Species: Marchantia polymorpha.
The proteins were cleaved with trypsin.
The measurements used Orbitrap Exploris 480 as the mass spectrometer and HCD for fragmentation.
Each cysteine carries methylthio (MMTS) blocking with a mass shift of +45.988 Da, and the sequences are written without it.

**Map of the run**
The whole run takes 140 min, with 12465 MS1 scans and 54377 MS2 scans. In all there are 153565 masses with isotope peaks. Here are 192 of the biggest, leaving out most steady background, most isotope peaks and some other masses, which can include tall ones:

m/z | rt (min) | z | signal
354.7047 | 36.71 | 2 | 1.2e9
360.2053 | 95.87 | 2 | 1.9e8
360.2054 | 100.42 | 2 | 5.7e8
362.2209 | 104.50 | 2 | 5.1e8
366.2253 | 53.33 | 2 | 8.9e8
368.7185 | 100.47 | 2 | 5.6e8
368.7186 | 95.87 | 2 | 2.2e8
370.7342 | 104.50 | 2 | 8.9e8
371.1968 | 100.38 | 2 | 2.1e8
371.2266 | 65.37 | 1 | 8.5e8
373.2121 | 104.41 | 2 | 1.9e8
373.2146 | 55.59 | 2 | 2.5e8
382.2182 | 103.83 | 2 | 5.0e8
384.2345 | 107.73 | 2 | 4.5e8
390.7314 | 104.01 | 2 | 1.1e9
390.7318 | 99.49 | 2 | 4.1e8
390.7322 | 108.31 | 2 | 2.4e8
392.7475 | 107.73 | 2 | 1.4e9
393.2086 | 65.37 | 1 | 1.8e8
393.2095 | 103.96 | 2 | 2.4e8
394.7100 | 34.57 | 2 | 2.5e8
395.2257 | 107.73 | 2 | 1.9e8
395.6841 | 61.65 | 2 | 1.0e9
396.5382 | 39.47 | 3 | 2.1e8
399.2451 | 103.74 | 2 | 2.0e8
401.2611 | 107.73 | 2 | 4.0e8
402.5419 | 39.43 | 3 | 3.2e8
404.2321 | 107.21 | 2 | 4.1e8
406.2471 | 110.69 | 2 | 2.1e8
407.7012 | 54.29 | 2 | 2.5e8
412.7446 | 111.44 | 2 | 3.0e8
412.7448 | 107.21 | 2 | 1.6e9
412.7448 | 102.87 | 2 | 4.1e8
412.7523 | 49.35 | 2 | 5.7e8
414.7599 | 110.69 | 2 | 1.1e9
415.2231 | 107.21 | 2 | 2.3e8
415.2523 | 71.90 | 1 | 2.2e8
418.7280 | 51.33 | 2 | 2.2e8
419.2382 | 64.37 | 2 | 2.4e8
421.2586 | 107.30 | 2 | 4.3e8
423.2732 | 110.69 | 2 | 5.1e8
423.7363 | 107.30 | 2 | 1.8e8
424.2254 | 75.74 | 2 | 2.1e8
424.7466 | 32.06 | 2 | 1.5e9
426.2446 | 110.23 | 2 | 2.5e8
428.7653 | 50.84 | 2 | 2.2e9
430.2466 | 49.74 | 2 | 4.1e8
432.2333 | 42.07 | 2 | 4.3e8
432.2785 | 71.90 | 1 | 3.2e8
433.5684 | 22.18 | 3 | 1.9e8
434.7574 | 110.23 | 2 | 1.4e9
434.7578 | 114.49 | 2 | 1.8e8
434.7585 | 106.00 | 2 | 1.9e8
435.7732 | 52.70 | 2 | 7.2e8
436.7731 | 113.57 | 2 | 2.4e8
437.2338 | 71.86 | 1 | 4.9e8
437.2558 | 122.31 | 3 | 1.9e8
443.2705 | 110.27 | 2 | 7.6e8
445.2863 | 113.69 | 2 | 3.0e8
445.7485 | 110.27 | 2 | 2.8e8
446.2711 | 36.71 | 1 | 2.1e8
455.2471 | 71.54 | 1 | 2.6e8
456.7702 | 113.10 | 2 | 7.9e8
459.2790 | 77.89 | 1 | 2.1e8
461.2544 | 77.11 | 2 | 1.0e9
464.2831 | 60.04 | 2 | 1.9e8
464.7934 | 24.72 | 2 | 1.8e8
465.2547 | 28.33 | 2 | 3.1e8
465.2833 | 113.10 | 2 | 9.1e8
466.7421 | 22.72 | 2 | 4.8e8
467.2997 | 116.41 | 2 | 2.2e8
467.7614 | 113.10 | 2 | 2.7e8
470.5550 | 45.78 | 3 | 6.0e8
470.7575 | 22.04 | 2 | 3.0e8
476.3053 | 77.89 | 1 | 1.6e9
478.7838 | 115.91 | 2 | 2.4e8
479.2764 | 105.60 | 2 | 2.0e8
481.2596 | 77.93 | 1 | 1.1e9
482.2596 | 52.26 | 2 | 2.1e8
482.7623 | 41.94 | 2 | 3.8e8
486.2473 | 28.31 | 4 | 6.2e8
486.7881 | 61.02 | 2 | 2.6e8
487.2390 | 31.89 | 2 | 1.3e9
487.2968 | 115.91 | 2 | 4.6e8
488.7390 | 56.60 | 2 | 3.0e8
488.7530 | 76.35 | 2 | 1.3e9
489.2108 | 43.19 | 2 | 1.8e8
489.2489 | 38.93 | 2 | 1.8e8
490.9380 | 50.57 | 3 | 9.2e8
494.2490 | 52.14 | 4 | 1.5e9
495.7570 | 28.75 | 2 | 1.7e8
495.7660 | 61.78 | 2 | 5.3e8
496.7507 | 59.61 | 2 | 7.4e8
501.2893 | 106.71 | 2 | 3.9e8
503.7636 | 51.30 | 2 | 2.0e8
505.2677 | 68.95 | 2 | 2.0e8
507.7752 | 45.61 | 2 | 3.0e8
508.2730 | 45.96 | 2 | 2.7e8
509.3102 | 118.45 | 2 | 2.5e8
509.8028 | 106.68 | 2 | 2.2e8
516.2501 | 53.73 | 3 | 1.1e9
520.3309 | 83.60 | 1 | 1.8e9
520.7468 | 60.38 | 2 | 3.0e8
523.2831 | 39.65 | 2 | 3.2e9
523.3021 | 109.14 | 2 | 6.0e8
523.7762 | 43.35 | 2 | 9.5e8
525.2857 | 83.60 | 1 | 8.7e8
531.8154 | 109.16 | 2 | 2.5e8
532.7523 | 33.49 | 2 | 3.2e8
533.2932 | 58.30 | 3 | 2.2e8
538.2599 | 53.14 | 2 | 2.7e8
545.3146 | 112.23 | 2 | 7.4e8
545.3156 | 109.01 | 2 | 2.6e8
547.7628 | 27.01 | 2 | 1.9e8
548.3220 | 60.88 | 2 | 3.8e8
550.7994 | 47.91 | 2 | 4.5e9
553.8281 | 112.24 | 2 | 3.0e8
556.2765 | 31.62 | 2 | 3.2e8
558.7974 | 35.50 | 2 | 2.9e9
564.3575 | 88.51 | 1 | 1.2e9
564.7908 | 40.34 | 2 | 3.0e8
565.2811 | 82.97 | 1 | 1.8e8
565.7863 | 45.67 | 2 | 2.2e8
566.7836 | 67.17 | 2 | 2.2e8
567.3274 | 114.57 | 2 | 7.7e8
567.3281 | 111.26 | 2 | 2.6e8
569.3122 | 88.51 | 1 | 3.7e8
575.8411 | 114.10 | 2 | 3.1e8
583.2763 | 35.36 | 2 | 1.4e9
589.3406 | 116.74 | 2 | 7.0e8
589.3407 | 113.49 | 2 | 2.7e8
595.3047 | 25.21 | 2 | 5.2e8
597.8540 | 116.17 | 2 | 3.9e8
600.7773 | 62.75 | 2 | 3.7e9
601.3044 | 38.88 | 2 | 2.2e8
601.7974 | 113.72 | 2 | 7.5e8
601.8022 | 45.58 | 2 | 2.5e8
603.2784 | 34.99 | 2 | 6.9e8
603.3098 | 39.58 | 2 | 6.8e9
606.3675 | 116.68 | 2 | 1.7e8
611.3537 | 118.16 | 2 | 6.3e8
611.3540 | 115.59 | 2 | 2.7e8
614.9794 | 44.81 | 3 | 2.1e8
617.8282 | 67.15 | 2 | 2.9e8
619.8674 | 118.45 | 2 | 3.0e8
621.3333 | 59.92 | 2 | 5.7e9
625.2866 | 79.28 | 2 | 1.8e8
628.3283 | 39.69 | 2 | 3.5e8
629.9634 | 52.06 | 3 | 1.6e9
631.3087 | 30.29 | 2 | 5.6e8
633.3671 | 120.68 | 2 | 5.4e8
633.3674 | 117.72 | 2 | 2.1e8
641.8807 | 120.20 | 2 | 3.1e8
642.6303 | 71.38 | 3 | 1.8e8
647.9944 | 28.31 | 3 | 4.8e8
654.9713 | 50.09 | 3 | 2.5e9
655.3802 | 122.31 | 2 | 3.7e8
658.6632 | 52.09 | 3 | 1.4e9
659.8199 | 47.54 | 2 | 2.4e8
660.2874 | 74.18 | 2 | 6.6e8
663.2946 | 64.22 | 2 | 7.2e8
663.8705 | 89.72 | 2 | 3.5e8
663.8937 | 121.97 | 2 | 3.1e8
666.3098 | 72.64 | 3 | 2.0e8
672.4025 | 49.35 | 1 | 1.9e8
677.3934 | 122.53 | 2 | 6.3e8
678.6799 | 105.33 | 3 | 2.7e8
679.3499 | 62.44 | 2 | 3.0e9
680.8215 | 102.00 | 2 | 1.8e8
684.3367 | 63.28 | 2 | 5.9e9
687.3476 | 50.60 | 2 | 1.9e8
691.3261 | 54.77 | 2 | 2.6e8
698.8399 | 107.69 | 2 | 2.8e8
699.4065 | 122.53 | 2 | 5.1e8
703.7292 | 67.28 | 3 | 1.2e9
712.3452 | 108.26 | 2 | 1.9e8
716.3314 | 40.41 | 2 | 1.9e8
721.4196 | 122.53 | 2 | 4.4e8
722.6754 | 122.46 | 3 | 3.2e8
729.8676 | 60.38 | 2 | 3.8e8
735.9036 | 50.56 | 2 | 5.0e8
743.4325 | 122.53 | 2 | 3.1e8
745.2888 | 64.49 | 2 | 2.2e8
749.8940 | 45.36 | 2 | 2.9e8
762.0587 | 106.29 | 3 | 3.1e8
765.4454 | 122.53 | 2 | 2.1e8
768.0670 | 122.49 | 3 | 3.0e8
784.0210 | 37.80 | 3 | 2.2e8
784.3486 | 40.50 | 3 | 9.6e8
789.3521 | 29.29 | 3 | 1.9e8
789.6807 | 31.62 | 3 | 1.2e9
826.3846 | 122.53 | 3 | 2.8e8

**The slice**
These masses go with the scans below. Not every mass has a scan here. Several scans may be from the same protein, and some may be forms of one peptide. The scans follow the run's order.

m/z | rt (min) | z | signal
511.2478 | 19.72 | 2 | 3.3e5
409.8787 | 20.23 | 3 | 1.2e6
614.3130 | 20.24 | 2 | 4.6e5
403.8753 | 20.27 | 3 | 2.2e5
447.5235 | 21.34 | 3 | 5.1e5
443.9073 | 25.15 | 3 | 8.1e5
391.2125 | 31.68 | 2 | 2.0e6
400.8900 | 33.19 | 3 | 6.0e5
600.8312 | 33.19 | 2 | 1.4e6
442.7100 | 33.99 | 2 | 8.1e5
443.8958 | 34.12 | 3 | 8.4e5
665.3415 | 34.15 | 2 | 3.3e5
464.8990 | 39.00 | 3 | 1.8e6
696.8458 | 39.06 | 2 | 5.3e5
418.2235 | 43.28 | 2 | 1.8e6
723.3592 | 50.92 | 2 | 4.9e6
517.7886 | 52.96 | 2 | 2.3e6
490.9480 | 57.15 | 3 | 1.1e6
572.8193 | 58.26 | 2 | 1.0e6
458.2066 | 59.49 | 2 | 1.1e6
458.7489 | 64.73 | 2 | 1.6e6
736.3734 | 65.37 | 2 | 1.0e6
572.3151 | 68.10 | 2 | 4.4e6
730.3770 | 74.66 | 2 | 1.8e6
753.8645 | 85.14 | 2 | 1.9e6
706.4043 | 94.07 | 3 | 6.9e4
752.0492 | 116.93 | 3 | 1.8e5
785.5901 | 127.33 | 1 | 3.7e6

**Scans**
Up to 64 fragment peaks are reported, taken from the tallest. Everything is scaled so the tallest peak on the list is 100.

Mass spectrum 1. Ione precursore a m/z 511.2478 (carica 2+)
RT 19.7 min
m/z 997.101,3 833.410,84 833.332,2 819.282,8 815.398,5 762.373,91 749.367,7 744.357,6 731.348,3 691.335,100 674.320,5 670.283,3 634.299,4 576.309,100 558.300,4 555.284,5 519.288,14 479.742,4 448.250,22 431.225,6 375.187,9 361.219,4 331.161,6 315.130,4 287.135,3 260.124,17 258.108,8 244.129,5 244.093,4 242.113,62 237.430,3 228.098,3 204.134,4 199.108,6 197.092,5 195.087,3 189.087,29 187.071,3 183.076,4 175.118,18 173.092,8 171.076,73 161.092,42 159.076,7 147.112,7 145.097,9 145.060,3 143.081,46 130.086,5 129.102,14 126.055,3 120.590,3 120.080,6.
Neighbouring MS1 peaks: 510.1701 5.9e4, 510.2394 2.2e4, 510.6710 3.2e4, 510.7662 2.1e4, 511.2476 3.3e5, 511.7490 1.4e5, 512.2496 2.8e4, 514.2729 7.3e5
Identified fragments:
y1 175.118
y3 361.219
y4 448.250
y5 519.288
y6 576.309
y7 691.335
y8 762.373
y9 833.410
b2 189.087
b3 260.124
b4 331.161
y4-NH3 431.225
y6-H2O 558.300
y8-H2O 744.357
y9-H2O 815.398
b2-H2O 171.076
b3-H2O 242.113
a2 161.092
AA internal 143.081
TA-CO internal 145.097
AS internal 159.076
TA internal 173.092
AD internal 187.071
ADG internal 244.093
TAA internal 244.129
AAD internal 258.108
AADG internal 315.130
Matches:
* STAADGASSVR, probability 99%
From: Protein SCAR (AXG93_3943s1200, A0A176WCT8)

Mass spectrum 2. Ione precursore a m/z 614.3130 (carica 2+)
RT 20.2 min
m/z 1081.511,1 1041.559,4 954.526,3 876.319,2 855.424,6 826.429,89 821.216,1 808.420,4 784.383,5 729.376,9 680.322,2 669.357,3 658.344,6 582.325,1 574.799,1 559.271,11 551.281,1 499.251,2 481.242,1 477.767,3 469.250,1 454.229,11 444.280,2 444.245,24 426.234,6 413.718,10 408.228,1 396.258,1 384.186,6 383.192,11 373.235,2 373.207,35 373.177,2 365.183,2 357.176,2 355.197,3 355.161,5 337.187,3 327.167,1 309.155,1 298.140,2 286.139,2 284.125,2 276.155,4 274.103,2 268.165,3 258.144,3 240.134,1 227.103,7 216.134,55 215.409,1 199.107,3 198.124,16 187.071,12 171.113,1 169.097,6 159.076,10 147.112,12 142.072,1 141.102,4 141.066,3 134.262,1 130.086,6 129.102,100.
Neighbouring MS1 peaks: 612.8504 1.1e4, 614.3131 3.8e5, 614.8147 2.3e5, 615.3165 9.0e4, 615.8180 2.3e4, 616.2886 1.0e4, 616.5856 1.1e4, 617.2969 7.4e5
Identified fragments:
y1 147.112
y2 276.155
y3 373.207
y4 444.245
y5 559.271
y6 658.344
y7 729.376
y8 826.429
y8^2 413.718
y9 954.526
y9^2 477.767
y10 1041.559
b2 187.071
b3 274.103
b5 499.251
b7 669.357
b8 784.383
b9 855.424
b11 1081.511
y1-H2O 129.102
y1-NH3 130.086
y2-H2O 258.144
y3-H2O 355.197
y4-H2O 426.234
y8-H2O 808.420
y9-NH3^2 469.250
b4-H2O 384.186
b5-H2O 481.242
a2 159.076
PA-CO internal 141.102
PA internal 169.097
AV internal 171.113
SK-H2O internal 198.124
PE-CO internal 199.107
SK internal 216.134
PE internal 227.103
PAV internal 268.165
DAP internal 284.125
AVD internal 286.139
APE internal 298.140
AVDA internal 357.176
PAVD internal 383.192
KPAV internal 396.258
PAVDA internal 454.229
PAVDAP internal 551.281
Matches:
* GESKPAVDAPEK, probability 99%
From: Protein SCAR (AXG93_3943s1200, A0A176WCT8)

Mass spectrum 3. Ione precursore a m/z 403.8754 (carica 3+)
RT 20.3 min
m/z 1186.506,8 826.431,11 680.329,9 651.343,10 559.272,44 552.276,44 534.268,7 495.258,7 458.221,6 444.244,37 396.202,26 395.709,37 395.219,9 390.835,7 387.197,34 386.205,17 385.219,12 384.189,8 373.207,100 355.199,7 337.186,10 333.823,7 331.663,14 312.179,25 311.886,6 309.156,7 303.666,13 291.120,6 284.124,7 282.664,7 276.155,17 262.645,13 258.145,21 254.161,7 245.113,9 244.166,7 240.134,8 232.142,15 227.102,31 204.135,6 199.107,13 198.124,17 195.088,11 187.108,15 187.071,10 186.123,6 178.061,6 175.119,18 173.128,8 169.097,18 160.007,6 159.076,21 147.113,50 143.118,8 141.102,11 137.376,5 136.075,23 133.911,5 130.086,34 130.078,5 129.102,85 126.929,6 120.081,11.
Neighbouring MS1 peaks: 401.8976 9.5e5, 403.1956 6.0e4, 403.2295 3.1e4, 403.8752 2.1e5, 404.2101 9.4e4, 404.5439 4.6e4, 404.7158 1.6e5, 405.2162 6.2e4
Relative to scan 2, the neutral mass is about 18.01 Da lighter. The peaks in common include that scan's b2, y1, y2, y3, y4, y5 and y8. Shifted by that mass: scan 2's b7 to 651.343.
Identified fragments:
y1 147.113
y2 276.155
y3 373.207
y3^2 187.108
y4 444.244
y5 559.272
y8 826.431
b2 187.071
b4 384.189
b6 552.276
b7 651.343
y1-H2O 129.102
y1-NH3 130.086
y2-H2O 258.145
y3-H2O 355.199
b6-H2O 534.268
a2 159.076
PA-CO internal 141.102
PA internal 169.097
S(-h2o)K internal 198.124
PE-CO internal 199.107
PE internal 227.102
DAP internal 284.124
Matches:
* GES(-h2o)KPAVDAPEK, probability 85%
* GE(-h2o)SKPAVDAPEK, probability 5%
Positional isomers that this scan does not fully resolve.
From: Protein SCAR (AXG93_3943s1200, A0A176WCT8)

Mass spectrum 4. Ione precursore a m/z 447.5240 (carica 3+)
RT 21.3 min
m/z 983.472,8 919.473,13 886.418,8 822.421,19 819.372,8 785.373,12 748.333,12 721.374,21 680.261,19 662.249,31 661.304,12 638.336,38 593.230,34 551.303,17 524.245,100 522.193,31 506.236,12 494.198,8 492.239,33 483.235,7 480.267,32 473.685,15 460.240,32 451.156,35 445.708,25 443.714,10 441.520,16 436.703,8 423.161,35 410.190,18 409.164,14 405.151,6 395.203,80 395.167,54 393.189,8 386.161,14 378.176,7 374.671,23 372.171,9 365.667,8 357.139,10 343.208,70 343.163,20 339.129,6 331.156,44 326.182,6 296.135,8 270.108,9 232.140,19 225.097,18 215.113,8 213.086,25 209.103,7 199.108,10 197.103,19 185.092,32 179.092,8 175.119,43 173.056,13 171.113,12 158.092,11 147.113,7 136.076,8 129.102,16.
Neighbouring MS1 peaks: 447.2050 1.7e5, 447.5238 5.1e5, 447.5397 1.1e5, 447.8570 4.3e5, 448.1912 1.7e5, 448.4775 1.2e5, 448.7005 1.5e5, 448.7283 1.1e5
Identified fragments:
y1 175.119
y2 232.140
y3 395.203
y4 524.245
y5 661.304
y5^2 331.156
y6 748.333
y6^2 374.671
y7 819.372
y7^2 410.190
y8^2 445.708
y9^3 343.163
y10^3 372.171
b4 451.156
b5 522.193
b6 593.230
b7 680.261
b8^2 409.164
b9^2 473.685
y1-NH3 158.092
y2-NH3 215.113
y3-NH3 378.176
y4-H2O 506.236
y6-H2O^2 365.667
y8-H2O^2 436.703
b7-H2O 662.249
a4 423.161
a5 494.198
p-H2O^3 441.520
SH-CO internal 197.103
HA internal 209.103
SH internal 225.097
SHA internal 296.135
Imm-Y 136.076
Matches:
* (pyro)-QDSHAASHEYGR, probability 99%
From: Protein SCAR (AXG93_3943s1200, A0A176WCT8)

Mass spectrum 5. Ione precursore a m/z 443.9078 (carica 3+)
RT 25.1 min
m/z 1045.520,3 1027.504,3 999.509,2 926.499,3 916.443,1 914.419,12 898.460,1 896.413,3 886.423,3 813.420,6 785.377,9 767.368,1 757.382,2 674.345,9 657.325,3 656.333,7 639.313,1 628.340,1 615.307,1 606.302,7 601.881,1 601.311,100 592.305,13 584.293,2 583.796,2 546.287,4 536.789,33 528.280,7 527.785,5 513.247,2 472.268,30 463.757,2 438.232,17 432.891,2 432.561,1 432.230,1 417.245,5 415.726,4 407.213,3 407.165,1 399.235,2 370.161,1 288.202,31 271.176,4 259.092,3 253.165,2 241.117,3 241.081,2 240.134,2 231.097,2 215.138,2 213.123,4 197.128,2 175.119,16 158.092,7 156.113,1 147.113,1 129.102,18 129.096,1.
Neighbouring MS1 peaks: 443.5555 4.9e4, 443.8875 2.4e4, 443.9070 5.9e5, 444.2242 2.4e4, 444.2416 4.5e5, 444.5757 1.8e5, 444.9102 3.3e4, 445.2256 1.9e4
Identified fragments:
y1 175.119
y2 288.202
y3 417.245
y4 546.287
y5 674.345
y6^2 415.726
y7^2 472.268
y8^2 536.789
y9^2 601.311
y1-NH3 158.092
y2-NH3 271.176
y3-H2O 399.235
y4-H2O 528.280
y5-H2O 656.333
y5-NH3 657.325
y6-NH3 813.420
y6-NH3^2 407.213
y7-NH3 926.499
y7-NH3^2 463.757
y8-H2O^2 527.785
y9-H2O^2 592.305
b2-H2O 240.134
b2-NH3 241.117
b3-NH3 370.161
b8-NH3^2 513.247
p-NH3^3 438.232
EE-CO internal 231.097
EE-H2O internal 241.081
EE internal 259.092
Matches:
* KEELRQEELR, probability 99%
From: Protein SCAR (AXG93_3943s1200, A0A176WCT8)

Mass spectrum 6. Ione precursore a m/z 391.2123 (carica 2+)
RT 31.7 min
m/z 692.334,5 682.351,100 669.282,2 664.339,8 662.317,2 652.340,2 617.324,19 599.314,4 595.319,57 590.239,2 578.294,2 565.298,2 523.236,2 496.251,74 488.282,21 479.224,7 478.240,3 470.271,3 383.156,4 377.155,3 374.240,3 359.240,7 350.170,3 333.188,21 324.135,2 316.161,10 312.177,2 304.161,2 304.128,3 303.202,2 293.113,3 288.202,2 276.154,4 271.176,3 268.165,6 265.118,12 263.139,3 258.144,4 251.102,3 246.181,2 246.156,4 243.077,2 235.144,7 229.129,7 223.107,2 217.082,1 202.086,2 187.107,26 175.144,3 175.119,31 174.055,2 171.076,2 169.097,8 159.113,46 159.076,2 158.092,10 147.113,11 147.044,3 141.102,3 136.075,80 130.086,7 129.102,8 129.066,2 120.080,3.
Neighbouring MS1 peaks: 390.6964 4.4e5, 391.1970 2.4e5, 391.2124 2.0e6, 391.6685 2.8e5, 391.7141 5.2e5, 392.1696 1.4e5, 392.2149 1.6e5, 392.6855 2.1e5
Identified fragments:
y1 175.119
y2 246.156
y3 333.188
y4 496.251
y5 595.319
y6 682.351
b2 187.107
y1-NH3 158.092
y2-NH3 229.129
y3-NH3 316.161
y4-H2O 478.240
y4-NH3 479.224
y5-NH3 578.294
y6-H2O 664.339
b2-H2O 169.097
b3-H2O 268.165
a2 159.113
SA internal 159.076
YS-CO internal 223.107
VY-CO internal 235.144
YS internal 251.102
VY internal 263.139
SVY internal 350.170
Imm-Y 136.075
Matches:
* VSVYSAR, probability 99%
From: Protein SCAR (AXG93_3943s1200, A0A176WCT8)

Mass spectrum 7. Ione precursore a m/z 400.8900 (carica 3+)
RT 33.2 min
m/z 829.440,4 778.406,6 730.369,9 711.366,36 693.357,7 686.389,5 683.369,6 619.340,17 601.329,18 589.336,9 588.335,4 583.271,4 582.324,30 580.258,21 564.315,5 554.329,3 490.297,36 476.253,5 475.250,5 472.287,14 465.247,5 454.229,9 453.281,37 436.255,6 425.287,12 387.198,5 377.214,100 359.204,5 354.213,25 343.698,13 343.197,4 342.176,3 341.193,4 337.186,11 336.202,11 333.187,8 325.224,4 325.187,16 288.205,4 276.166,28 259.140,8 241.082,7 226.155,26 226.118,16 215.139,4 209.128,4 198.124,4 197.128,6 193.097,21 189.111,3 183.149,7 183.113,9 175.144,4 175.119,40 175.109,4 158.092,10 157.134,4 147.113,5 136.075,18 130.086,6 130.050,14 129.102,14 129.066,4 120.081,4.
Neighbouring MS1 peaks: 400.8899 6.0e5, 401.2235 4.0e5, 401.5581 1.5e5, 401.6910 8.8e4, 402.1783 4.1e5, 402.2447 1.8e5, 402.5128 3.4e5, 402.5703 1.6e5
Identified fragments:
y1 175.119
y2 276.166
y3 377.214
y3^2 189.111
y4 490.297
y5 619.340
b2 226.155
b3 354.213
b4 453.281
b5 582.324
b6 711.366
y1-NH3 158.092
y2-NH3 259.140
y3-H2O 359.204
y4-H2O 472.287
y5-H2O 601.329
y6-H2O 730.369
y7-H2O 829.440
b2-NH3 209.128
b3-H2O 336.202
b3-NH3 337.186
b4-NH3 436.255
b5-H2O 564.315
b6-H2O 693.357
a4 425.287
a5 554.329
a6 683.369
LT-H2O internal 197.128
PQ-CO internal 198.124
LT internal 215.139
PQ internal 226.118
PQV internal 325.187
PQVE internal 454.229
PQVEE internal 583.271
Matches:
* KPQVEELTTR, probability 99%
From: Protein SCAR (AXG93_3943s1200, A0A176WCT8)

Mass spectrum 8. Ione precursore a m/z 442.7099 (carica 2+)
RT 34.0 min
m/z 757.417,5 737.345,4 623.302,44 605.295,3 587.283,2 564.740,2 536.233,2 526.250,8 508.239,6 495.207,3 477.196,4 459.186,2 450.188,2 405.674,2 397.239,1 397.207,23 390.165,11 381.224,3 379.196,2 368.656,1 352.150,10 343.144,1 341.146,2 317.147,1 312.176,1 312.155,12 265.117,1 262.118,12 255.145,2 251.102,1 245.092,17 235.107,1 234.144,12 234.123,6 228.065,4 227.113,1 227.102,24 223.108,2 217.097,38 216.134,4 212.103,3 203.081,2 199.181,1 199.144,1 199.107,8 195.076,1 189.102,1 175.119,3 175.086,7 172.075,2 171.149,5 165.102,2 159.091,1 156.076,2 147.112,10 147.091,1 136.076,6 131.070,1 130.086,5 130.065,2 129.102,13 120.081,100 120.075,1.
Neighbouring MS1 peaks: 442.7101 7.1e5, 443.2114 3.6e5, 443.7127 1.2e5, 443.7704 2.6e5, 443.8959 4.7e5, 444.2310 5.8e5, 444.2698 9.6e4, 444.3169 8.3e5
Identified fragments:
y1 147.112
y2 234.144
y3 397.207
y4 526.250
y5 623.302
y5^2 312.155
y6 737.345
b2 262.118
y1-H2O 129.102
y1-NH3 130.086
y2-H2O 216.134
y3-H2O 379.196
y4-H2O 508.239
y5-H2O 605.295
b2-NH3 245.092
a2 234.123
PE-CO internal 199.107
NP internal 212.103
YS-CO internal 223.108
PE internal 227.102
YS internal 251.102
NPE internal 341.146
PEY internal 390.165
PEYS internal 477.196
Imm-F 120.081
Imm-Y 136.076
Matches:
* FNPEYSK, probability 99%
From: Protein SCAR (AXG93_3943s1200, A0A176WCT8)

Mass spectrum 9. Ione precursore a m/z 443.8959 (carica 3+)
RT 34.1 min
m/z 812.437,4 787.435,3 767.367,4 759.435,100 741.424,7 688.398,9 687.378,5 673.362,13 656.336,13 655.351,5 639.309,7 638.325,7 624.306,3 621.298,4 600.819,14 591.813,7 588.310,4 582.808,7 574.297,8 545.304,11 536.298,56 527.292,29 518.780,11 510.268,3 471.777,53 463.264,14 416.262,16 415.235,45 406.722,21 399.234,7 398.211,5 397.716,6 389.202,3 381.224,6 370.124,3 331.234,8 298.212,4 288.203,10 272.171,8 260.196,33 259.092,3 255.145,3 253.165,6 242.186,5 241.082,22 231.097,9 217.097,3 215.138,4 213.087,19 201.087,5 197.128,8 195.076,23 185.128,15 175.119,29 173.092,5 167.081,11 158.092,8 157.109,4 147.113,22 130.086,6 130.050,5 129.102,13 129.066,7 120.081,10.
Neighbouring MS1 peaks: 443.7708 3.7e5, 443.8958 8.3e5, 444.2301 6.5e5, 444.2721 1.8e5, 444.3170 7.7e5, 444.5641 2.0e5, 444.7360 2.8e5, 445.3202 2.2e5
Identified fragments:
y1 175.119
y2 288.203
y3 416.262
y4 545.304
y5 673.362
y6^2 415.235
y7^2 471.777
y8^2 536.298
y9^2 600.819
b2 259.092
y1-H2O 157.109
y1-NH3 158.092
y3-NH3 399.234
y4-H2O 527.292
y5-H2O 655.351
y5-NH3 656.336
y6-NH3 812.437
y6-NH3^2 406.722
y7-NH3^2 463.264
y9-H2O^2 591.813
b2-H2O 241.082
b3-H2O 370.124
b5-H2O 639.309
b6-H2O 767.367
a2 231.097
Matches:
* EEELRQEQLR, probability 99%
From: Protein SCAR (AXG93_3943s1200, A0A176WCT8)

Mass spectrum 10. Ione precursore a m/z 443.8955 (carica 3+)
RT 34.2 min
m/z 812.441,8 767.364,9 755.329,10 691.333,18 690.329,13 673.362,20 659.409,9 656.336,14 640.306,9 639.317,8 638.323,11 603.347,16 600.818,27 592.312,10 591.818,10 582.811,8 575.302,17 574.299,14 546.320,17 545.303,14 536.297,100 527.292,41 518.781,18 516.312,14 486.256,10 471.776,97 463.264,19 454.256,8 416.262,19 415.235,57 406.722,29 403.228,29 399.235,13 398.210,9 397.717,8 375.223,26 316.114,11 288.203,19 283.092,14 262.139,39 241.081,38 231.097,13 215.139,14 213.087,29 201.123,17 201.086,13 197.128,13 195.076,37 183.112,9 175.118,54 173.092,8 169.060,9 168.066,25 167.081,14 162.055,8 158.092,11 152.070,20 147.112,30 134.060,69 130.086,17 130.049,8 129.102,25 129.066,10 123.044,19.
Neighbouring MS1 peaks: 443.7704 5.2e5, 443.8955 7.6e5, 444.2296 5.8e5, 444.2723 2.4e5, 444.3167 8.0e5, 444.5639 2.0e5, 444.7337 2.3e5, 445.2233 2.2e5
Same precursor as scan 9 and at about the same time. Shared peaks include scan 9's y2, y3, y4, y5, y6^2, y7^2, y8^2 and y9^2.
Identified fragments:
y1 175.118
y2 288.203
y3 416.262
y4 545.303
y5 673.362
y6^2 415.235
y7^2 471.776
y8^2 536.297
y9^2 600.818
y1-NH3 158.092
y3-NH3 399.235
y4-H2O 527.292
y5-NH3 656.336
y6-NH3 812.441
y6-NH3^2 406.722
y7-NH3^2 463.264
y9-H2O^2 591.818
b2-H2O 241.081
b6-H2O 767.364
a2 231.097
Matches:
* EEELRQEQLR, probability 99%
From: Protein SCAR (AXG93_3943s1200, A0A176WCT8)

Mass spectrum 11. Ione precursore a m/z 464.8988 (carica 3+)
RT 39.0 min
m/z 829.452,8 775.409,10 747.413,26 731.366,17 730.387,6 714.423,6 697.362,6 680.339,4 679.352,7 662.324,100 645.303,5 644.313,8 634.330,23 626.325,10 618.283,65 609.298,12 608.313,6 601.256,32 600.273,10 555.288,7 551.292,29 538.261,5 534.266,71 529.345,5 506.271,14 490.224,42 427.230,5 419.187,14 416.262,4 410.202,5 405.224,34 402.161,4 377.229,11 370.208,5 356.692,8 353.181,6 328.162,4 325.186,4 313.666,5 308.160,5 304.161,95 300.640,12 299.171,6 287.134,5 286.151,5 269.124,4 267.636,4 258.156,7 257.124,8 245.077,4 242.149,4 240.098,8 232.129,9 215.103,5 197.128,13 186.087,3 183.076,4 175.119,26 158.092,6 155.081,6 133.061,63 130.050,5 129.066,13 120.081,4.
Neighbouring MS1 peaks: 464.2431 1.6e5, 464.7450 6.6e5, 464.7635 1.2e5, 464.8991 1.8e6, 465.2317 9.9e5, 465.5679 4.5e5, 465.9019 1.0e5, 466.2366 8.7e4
Identified fragments:
y1 175.119
y2 304.161
y3 419.187
y4 490.224
y5 618.283
y6 731.366
b2 258.156
b3 405.224
b4 534.266
b4^2 267.636
b5 662.324
b6 775.409
y1-NH3 158.092
y2-H2O 286.151
y2-NH3 287.134
y3-NH3 402.161
y5-H2O 600.273
y5-NH3 601.256
y5-H2O^2 300.640
b5-H2O 644.313
b5-NH3 645.303
a3 377.229
a4 506.271
a5 634.330
a6 747.413
QI internal 242.149
DE internal 245.077
QIQ internal 370.208
Imm-F 120.081
Matches:
* RTFEQIQADER, probability 99%
From: Protein SCAR (AXG93_3943s1200, A0A176WCT8)
Probable co-eluting peptide: VDGQLAVAR/2 at m/z 464.76, with b2 215.103, y4 416.262, y5 529.345, y7 714.423, y8 829.452

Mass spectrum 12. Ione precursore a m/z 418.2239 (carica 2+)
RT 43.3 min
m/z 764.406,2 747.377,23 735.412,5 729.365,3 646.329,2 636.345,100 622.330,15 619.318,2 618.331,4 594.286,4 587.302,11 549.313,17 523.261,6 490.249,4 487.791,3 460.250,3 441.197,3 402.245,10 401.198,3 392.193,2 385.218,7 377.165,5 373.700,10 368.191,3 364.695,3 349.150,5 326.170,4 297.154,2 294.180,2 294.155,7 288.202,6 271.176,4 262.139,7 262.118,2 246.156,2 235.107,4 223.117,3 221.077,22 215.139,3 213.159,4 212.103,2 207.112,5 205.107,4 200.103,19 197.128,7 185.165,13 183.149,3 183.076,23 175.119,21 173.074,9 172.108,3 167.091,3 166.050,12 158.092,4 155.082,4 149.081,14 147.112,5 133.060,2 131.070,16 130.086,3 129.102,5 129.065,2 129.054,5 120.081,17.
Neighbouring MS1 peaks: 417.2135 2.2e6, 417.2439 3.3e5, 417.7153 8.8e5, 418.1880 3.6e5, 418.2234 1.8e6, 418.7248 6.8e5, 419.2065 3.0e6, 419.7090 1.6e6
Identified fragments:
y1 175.119
y2 288.202
y3 402.245
y4 549.313
y5 636.345
y6 764.406
b2 200.103
y1-NH3 158.092
y2-NH3 271.176
y3-NH3 385.218
y5-H2O 618.331
y5-NH3 619.318
y6-NH3 747.377
y6-H2O^2 373.700
b2-NH3 183.076
a2 172.108
SF-CO internal 207.112
SF internal 235.107
FN internal 262.118
SFN internal 349.150
Imm-F 120.081
Matches:
* AQSFNLR, probability 98%
From: Protein SCAR (AXG93_3943s1200, A0A176WCT8)

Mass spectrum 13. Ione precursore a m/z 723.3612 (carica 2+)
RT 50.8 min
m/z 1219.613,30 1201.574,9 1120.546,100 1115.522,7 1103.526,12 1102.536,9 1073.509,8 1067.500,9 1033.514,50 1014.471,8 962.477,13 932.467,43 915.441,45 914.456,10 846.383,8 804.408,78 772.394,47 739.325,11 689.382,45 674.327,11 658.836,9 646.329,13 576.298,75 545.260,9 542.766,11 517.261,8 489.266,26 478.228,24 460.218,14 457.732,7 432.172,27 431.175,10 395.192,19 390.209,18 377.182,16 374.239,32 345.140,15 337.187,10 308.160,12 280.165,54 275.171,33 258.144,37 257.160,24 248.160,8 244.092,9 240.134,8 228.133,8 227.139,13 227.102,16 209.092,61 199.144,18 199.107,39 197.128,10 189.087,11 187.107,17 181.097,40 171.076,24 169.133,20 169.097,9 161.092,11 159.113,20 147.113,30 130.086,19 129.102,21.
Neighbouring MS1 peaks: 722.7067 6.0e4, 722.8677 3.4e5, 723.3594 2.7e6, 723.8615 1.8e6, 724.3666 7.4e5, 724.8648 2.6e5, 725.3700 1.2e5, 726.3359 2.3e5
Identified fragments:
y1 147.113
y2 275.171
y3 374.239
y4 489.266
y5 576.298
y6 689.382
y7 804.408
y8 932.467
y9 1033.514
y9^2 517.261
y10 1120.546
y11 1219.613
y12^2 658.836
b2 227.102
y1-H2O 129.102
y1-NH3 130.086
y2-H2O 257.160
y2-NH3 258.144
y8-H2O 914.456
y8-NH3 915.441
y8-H2O^2 457.732
y10-H2O 1102.536
y10-NH3 1103.526
b2-H2O 209.092
b3-H2O 308.160
b4-H2O 395.192
b7-H2O 739.325
a2 199.107
VS-CO internal 159.113
ST-CO internal 161.092
VS-H2O internal 169.097
PV-CO internal 169.133
ST-H2O internal 171.076
VS internal 187.107
ST internal 189.087
PV internal 197.128
VQ internal 228.133
QD internal 244.092
TQD internal 345.140
DISD internal 431.175
STQD internal 432.172
Matches:
* EPVSTQDISDVQK, probability 99%
From: Protein SCAR (AXG93_3943s1200, A0A176WCT8)

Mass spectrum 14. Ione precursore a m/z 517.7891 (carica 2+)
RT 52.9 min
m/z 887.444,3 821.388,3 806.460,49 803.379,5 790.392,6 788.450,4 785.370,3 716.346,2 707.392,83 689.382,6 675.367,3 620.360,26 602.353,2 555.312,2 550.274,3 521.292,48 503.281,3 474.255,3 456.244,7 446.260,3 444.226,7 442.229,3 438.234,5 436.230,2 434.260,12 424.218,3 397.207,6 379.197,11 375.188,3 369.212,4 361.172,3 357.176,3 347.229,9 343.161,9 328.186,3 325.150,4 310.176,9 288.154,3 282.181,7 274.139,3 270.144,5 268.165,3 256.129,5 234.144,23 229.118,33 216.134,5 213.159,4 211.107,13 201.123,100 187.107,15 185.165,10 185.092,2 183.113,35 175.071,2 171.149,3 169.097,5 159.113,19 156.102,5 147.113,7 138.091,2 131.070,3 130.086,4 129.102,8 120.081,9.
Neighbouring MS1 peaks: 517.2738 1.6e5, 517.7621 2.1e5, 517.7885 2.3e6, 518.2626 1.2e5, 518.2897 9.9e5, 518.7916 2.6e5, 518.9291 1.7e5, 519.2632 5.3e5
Identified fragments:
y1 147.113
y2 234.144
y3 347.229
y4 434.260
y5 521.292
y6 620.360
y7 707.392
y8 806.460
b2 229.118
b3 328.186
y1-H2O 129.102
y1-NH3 130.086
y2-H2O 216.134
y5-H2O 503.281
y6-H2O 602.353
y7-H2O 689.382
y8-H2O 788.450
b2-H2O 211.107
b3-H2O 310.176
b4-H2O 397.207
a2 201.123
VS-CO internal 159.113
VS-H2O internal 169.097
SS internal 175.071
VS internal 187.107
SVS-H2O internal 256.129
SSL-H2O internal 270.144
SVS internal 274.139
SSL internal 288.154
SVSS internal 361.172
SSLS internal 375.188
Matches:
* EVVSVSSLSK, probability 99%
From: Protein SCAR (AXG93_3943s1200, A0A176WCT8)

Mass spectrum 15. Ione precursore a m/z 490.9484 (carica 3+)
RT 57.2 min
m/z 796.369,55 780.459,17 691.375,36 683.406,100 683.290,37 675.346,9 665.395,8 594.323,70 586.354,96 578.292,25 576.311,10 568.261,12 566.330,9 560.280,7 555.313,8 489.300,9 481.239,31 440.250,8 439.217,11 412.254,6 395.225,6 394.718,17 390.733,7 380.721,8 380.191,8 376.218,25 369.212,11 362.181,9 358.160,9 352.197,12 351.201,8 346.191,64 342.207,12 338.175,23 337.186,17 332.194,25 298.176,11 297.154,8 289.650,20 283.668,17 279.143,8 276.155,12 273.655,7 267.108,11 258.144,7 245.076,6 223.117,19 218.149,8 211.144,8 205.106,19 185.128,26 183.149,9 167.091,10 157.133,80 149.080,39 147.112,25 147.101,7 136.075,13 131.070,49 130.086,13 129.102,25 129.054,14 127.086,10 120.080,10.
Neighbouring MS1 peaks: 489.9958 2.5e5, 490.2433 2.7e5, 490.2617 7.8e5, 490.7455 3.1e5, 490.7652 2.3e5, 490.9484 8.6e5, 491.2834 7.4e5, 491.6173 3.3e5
Identified fragments:
y1 147.112
y2 218.149
y4 376.218
y5 489.300
y6 586.354
y7 683.406
y7^2 342.207
y8 780.459
y8^2 390.733
b3 352.197
b4 481.239
b5 594.323
b6 691.375
b6^2 346.191
b7^2 394.718
y1-H2O 129.102
y1-NH3 130.086
y7-H2O 665.395
b5-H2O 576.311
b6-H2O^2 337.186
a5 566.330
LP-CO internal 183.149
LP internal 211.144
HE internal 267.108
PLS internal 298.176
LHE-H2O internal 362.181
PLSA internal 369.212
LHE internal 380.191
PPLS internal 395.225
PLSAA internal 440.250
Matches:
* TLHELPPPPLSAAK, probability 99%
From: Protein SCAR (AXG93_3943s1200, A0A176WCT8)

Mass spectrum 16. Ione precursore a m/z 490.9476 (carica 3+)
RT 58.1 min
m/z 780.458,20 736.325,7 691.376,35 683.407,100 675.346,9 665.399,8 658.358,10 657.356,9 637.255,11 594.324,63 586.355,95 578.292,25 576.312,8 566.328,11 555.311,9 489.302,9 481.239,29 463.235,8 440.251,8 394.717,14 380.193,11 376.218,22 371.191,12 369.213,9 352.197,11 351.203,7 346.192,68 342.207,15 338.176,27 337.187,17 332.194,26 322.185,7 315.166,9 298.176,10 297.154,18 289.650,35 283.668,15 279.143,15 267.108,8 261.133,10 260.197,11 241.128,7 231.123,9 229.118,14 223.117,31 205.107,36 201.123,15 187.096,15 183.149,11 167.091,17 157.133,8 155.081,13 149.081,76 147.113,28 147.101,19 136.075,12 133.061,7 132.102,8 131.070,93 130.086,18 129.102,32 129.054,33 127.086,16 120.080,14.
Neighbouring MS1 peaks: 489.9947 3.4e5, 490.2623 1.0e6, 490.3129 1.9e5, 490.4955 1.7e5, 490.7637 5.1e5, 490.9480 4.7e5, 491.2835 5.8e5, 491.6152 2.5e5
The same precursor as scan 15. Shared peaks include scan 15's b7^2, y1, y4, y5, y6, y7, y7^2 and y8.
Identified fragments:
y1 147.113
y4 376.218
y5 489.302
y6 586.355
y7 683.407
y7^2 342.207
y8 780.458
b3 352.197
b4 481.239
b5 594.324
b6 691.376
b6^2 346.192
b7^2 394.717
y1-H2O 129.102
y1-NH3 130.086
y2-NH3 201.123
y7-H2O 665.399
b5-H2O 576.312
b6-H2O^2 337.187
a5 566.328
HE internal 267.108
PLS internal 298.176
PLSA internal 369.213
LHE internal 380.193
PLSAA internal 440.251
Matches:
* TLHELPPPPLSAAK, probability 99%
From: Protein SCAR (AXG93_3943s1200, A0A176WCT8)

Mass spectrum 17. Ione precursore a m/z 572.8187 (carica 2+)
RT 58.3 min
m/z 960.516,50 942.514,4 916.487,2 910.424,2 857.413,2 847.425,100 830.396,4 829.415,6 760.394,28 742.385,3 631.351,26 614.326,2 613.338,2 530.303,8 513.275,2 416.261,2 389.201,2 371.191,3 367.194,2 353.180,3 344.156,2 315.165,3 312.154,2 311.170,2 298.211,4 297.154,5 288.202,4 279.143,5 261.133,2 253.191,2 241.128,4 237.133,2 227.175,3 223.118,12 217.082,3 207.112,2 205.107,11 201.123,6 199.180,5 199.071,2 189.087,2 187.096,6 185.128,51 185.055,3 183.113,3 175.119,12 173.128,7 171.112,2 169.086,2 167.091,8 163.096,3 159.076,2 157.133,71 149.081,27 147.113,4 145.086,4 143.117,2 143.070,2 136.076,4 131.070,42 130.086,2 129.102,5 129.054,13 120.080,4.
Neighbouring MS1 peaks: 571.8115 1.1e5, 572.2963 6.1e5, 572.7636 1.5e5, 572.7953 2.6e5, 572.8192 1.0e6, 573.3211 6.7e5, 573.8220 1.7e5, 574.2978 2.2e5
Identified fragments:
y1 175.119
y2 288.202
y3 416.261
y4 530.303
y5 631.351
y6 760.394
y7 847.425
y8 960.516
b2 185.128
b3 298.211
y4-NH3 513.275
y5-H2O 613.338
y5-NH3 614.326
y6-H2O 742.385
y7-H2O 829.415
y7-NH3 830.396
a2 157.133
LS-CO internal 173.128
LS-H2O internal 183.113
SE-CO internal 189.087
SE-H2O internal 199.071
LL-CO internal 199.180
LS internal 201.123
SE internal 217.082
LL internal 227.175
TNQ internal 344.156
Matches:
* ALLSETNQLR, probability 99%
From: Protein SCAR (AXG93_3943s1200, A0A176WCT8)

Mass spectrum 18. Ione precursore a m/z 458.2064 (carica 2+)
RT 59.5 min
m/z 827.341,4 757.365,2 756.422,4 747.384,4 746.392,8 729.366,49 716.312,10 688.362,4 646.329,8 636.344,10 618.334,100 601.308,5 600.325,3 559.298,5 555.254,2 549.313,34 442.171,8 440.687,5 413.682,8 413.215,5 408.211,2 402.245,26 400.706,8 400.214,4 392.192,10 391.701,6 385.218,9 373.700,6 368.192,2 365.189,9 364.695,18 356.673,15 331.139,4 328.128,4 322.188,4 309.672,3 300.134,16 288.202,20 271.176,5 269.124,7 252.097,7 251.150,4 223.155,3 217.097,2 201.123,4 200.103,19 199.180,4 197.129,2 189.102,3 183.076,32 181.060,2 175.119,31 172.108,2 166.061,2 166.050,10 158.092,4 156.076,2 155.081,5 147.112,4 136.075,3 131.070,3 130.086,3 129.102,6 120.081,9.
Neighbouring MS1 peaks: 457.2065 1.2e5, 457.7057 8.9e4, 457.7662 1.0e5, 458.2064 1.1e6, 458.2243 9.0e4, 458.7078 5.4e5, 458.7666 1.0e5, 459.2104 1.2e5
Relative to scan 12, the neutral mass is about 79.96 Da heavier. Recurring here: that scan's b2, y1, y2, y3 and y4. Moved by the same mass: that scan's y5 to 716.312.
Identified fragments:
y1 175.119
y2 288.202
y3 402.245
y4 549.313
y5 716.312
b2 200.103
y1-NH3 158.092
y2-NH3 271.176
y3-NH3 385.218
y5-H3PO4 618.334
y5-H3PO4^2 309.672
y6-H3PO4 746.392
y6-NH3 827.341
y6-H3PO4^2 373.700
y6-H2O^2 413.682
b2-NH3 183.076
b3-H3PO4 269.124
a2 172.108
Imm-F 120.081
Matches:
* AQS(ph)FNLR, probability 99%
From: Protein SCAR (AXG93_3943s1200, A0A176WCT8)

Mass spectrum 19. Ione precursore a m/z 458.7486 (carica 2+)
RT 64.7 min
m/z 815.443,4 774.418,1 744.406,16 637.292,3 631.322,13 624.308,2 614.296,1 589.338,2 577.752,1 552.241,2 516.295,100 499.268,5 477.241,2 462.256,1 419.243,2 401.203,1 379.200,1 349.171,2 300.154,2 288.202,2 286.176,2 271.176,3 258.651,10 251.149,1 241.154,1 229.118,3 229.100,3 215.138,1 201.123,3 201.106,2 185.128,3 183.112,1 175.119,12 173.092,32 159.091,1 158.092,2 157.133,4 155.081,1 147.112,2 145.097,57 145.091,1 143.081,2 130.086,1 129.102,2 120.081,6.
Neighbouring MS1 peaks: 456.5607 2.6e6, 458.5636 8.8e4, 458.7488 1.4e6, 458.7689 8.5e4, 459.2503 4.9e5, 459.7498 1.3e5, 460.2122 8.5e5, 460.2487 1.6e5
Identified fragments:
y1 175.119
y2 288.202
y3 419.243
y4 516.295
y4^2 258.651
y5 631.322
y6 744.406
y7 815.443
b2 173.092
b3 286.176
b4 401.203
y1-NH3 158.092
y2-NH3 271.176
y4-NH3 499.268
y5-NH3 614.296
b2-H2O 155.081
a2 145.097
AL-CO internal 157.133
AL internal 185.128
PM-CO internal 201.106
LD-CO internal 201.123
PM internal 229.100
LD internal 229.118
ALD internal 300.154
Matches:
* TALDPMLR, probability 99%
From: Protein SCAR (AXG93_3943s1200, A0A176WCT8)

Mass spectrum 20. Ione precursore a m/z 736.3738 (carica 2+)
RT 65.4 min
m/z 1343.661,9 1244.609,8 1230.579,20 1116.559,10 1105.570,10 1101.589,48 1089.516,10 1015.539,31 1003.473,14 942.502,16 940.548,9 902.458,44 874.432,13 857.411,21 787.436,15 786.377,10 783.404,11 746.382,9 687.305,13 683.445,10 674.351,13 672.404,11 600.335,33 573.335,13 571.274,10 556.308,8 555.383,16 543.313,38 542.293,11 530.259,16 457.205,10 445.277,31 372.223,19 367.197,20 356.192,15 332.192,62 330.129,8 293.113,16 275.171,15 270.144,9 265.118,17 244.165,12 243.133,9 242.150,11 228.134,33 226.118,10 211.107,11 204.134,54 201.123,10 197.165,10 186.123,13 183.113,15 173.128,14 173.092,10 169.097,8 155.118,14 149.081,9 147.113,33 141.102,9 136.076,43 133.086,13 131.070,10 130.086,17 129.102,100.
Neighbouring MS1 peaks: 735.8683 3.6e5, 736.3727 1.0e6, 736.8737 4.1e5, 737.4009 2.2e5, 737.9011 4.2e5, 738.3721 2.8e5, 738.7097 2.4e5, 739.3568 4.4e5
Identified fragments:
y1 147.113
y5 543.313
y6 674.351
y8 874.432
y9 1003.473
y10 1116.559
y11 1244.609
b2 228.134
b3 356.192
y1-H2O 129.102
y1-NH3 130.086
y8-NH3 857.411
b2-NH3 211.107
Matches:
* VQQLEAEMPAVEK, probability 99%
From: Protein SCAR (AXG93_3943s1200, A0A176WCT8)

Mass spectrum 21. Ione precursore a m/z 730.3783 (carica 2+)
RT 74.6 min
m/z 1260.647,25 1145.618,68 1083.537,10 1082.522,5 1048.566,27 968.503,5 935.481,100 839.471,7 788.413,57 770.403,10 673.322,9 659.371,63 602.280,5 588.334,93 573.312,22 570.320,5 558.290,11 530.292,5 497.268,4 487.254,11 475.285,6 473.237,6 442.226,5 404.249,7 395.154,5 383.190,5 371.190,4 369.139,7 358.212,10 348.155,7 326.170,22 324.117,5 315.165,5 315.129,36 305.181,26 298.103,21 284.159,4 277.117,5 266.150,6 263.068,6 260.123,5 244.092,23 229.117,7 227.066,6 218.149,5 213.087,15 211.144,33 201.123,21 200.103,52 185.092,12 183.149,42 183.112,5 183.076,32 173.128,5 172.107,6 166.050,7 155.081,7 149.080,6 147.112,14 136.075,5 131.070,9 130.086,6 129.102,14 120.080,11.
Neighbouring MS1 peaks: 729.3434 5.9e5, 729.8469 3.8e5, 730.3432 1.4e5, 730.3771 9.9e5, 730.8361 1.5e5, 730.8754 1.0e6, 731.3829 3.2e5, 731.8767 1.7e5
Identified fragments:
y1 147.112
y2 218.149
y3 305.181
y4 404.249
y6 588.334
y7 659.371
y8 788.413
y9 935.481
y10 1048.566
y11 1145.618
y11^2 573.312
y12 1260.647
b2 200.103
b3 315.129
y1-H2O 129.102
y1-NH3 130.086
y2-NH3 201.123
y6-H2O 570.320
y8-H2O 770.403
b2-NH3 183.076
b3-NH3 298.103
b4-NH3 395.154
a2 172.107
PL-CO internal 183.149
PS internal 185.092
PL internal 211.144
DP internal 213.087
QD internal 244.092
PSV-H2O internal 266.150
FE internal 277.117
PSV internal 284.159
DPL internal 326.170
FEA internal 348.155
PLF internal 358.212
PSVS internal 371.190
PSVSA internal 442.226
DPLF internal 473.237
PLFE internal 487.254
PLFEA internal 558.290
Imm-F 120.080
Matches:
* AQDPLFEAPSVSAK, probability 90%
From: Protein SCAR (AXG93_3943s1200, A0A176WCT8)

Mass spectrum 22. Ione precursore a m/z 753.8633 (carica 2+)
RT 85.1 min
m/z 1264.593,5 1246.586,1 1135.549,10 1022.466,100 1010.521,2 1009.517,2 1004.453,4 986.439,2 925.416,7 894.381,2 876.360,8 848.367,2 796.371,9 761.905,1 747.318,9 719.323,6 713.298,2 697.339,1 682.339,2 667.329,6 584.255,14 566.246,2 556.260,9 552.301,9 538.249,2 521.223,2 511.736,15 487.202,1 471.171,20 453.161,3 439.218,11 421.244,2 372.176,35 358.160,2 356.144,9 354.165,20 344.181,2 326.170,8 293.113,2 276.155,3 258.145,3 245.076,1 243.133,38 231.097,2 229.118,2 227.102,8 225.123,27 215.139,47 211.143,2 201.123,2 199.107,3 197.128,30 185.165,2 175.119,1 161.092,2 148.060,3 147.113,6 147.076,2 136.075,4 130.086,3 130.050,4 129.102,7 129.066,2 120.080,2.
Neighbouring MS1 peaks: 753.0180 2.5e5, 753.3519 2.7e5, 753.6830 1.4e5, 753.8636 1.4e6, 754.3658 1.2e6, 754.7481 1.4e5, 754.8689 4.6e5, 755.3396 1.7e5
Identified fragments:
y1 147.113
y2 276.155
y3 439.218
y4 552.301
y5 667.329
y6 796.371
y7 925.416
y8 1022.466
y8^2 511.736
y9 1135.549
y10 1264.593
b2 243.133
b3 372.176
y1-H2O 129.102
y1-NH3 130.086
y2-H2O 258.145
y8-H2O 1004.453
y10-H2O 1246.586
b2-H2O 225.123
b3-H2O 354.165
a2 215.139
a3 344.181
PE-CO internal 199.107
DL-CO internal 201.123
IP internal 211.143
PE internal 227.102
DL internal 229.118
ED internal 245.076
YE internal 293.113
PEE internal 356.144
EDL internal 358.160
PEED internal 471.171
EEDL internal 487.202
EDLY internal 521.223
PEEDL internal 584.255
PEEDLY internal 747.318
Imm-Y 136.075
Matches:
* ELEIPEEDLYEK, probability 99%
From: Protein SCAR (AXG93_3943s1200, A0A176WCT8)

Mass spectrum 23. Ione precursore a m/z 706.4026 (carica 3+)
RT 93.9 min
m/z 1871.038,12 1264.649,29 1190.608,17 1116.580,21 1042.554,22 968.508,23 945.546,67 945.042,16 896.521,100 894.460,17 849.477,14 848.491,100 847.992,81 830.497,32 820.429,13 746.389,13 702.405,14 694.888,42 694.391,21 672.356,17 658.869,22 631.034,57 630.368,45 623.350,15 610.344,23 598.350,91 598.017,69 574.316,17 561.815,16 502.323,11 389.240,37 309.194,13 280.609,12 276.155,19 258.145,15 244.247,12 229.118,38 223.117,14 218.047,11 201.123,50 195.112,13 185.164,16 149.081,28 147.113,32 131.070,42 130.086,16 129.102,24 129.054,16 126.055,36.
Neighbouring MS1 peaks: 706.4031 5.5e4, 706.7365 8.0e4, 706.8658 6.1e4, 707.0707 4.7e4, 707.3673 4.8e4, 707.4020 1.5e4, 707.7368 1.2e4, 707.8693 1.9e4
Identified fragments:
y1 147.113
y2 276.155
y3 389.240
y4 502.323
y8 830.497
y12^2 623.350
y16^2 847.992
y17^2 896.521
y17^3 598.017
y18^2 945.042
y18^3 630.368
b2 229.118
y1-H2O 129.102
y1-NH3 130.086
y2-H2O 258.145
a2 201.123
y17^3 iso1 598.350
y16^2 iso1 848.491
Matches:
* VEPPPVRPTNSISVAAILEK, probability 90%
From: Protein SCAR (AXG93_3943s1200, A0A176WCT8)

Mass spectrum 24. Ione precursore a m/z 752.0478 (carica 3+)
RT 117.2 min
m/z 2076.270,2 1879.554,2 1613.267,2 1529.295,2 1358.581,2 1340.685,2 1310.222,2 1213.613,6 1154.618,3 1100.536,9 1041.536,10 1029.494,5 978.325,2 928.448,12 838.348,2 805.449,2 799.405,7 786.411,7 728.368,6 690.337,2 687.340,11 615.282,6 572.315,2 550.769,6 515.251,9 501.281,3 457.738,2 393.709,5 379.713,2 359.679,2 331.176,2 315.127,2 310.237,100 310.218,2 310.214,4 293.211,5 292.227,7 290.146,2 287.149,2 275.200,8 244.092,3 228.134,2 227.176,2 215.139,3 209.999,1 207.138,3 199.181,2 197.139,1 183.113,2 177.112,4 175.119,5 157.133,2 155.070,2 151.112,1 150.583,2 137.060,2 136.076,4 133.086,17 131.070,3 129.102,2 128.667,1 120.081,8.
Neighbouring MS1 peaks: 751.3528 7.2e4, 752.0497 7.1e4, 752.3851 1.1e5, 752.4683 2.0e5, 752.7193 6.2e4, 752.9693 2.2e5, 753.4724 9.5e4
Identified fragments:
y1 175.119
y2 290.146
y5 615.282
y6 728.368
y7 799.405
y8 928.448
y9 1041.536
y10 1154.618
y12 1340.685
b5 501.281
b6 572.315
b7 687.340
b8 786.411
b8^2 393.709
b9^2 457.738
b10 1029.494
b10^2 515.251
b11 1100.536
b11^2 550.769
b12 1213.613
QDA internal 315.127
Matches:
* RGSTVADVQDALLEAITSHDR, probability 99%
From: Protein SCAR (AXG93_3943s1200, A0A176WCT8)

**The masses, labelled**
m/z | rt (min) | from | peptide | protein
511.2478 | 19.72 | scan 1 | STAADGASSVR | Protein SCAR (A0A176WCT8)
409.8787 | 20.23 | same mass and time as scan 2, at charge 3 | GESKPAVDAPEK | Protein SCAR (A0A176WCT8)
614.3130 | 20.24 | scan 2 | GESKPAVDAPEK | Protein SCAR (A0A176WCT8)
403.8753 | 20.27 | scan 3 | GES(-h2o)KPAVDAPEK (site uncertain) | Protein SCAR (A0A176WCT8)
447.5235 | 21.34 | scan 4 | (pyro)-QDSHAASHEYGR | Protein SCAR (A0A176WCT8)
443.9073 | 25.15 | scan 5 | KEELRQEELR | Protein SCAR (A0A176WCT8)
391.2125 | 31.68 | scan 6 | VSVYSAR | Protein SCAR (A0A176WCT8)
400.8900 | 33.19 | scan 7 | KPQVEELTTR | Protein SCAR (A0A176WCT8)
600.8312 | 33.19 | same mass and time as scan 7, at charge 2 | KPQVEELTTR | Protein SCAR (A0A176WCT8)
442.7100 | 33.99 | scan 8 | FNPEYSK | Protein SCAR (A0A176WCT8)
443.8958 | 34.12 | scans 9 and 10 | EEELRQEQLR | Protein SCAR (A0A176WCT8)
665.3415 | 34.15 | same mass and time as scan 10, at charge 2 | EEELRQEQLR | Protein SCAR (A0A176WCT8)
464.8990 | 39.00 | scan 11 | RTFEQIQADER | Protein SCAR (A0A176WCT8)
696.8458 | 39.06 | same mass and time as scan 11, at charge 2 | RTFEQIQADER | Protein SCAR (A0A176WCT8)
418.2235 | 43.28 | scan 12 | AQSFNLR | Protein SCAR (A0A176WCT8)
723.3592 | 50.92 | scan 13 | EPVSTQDISDVQK | Protein SCAR (A0A176WCT8)
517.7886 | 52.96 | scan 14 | EVVSVSSLSK | Protein SCAR (A0A176WCT8)
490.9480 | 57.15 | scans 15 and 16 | TLHELPPPPLSAAK | Protein SCAR (A0A176WCT8)
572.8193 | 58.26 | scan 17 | ALLSETNQLR | Protein SCAR (A0A176WCT8)
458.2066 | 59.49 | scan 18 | AQS(ph)FNLR | Protein SCAR (A0A176WCT8)
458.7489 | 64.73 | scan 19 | TALDPMLR | Protein SCAR (A0A176WCT8)
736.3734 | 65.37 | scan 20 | VQQLEAEMPAVEK | Protein SCAR (A0A176WCT8)
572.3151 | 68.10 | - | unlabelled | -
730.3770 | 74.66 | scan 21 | AQDPLFEAPSVSAK | Protein SCAR (A0A176WCT8)
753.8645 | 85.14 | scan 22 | ELEIPEEDLYEK | Protein SCAR (A0A176WCT8)
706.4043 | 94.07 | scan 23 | VEPPPVRPTNSISVAAILEK | Protein SCAR (A0A176WCT8)
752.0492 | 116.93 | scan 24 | RGSTVADVQDALLEAITSHDR | Protein SCAR (A0A176WCT8)
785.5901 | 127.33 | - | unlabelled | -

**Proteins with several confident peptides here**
- Scans 1, 2, 3, 4, 5, 6, 7, 8, 9, 10, 11, 12, 13, 14, 15, 16, 17, 18, 19, 20, 21, 22, 23 and 24: 20 peptides of Protein SCAR (AXG93_3943s1200, A0A176WCT8). These scans cover residues 79-101, 215-221, 262-273, 549-559, 593-602, 613-622, 724-740, 1017-1055, 1057-1066, 1107-1118, 1245-1255, 1271-1278, 1416-1450, 1505-1511 and 1518-1537 of its 1610 residues.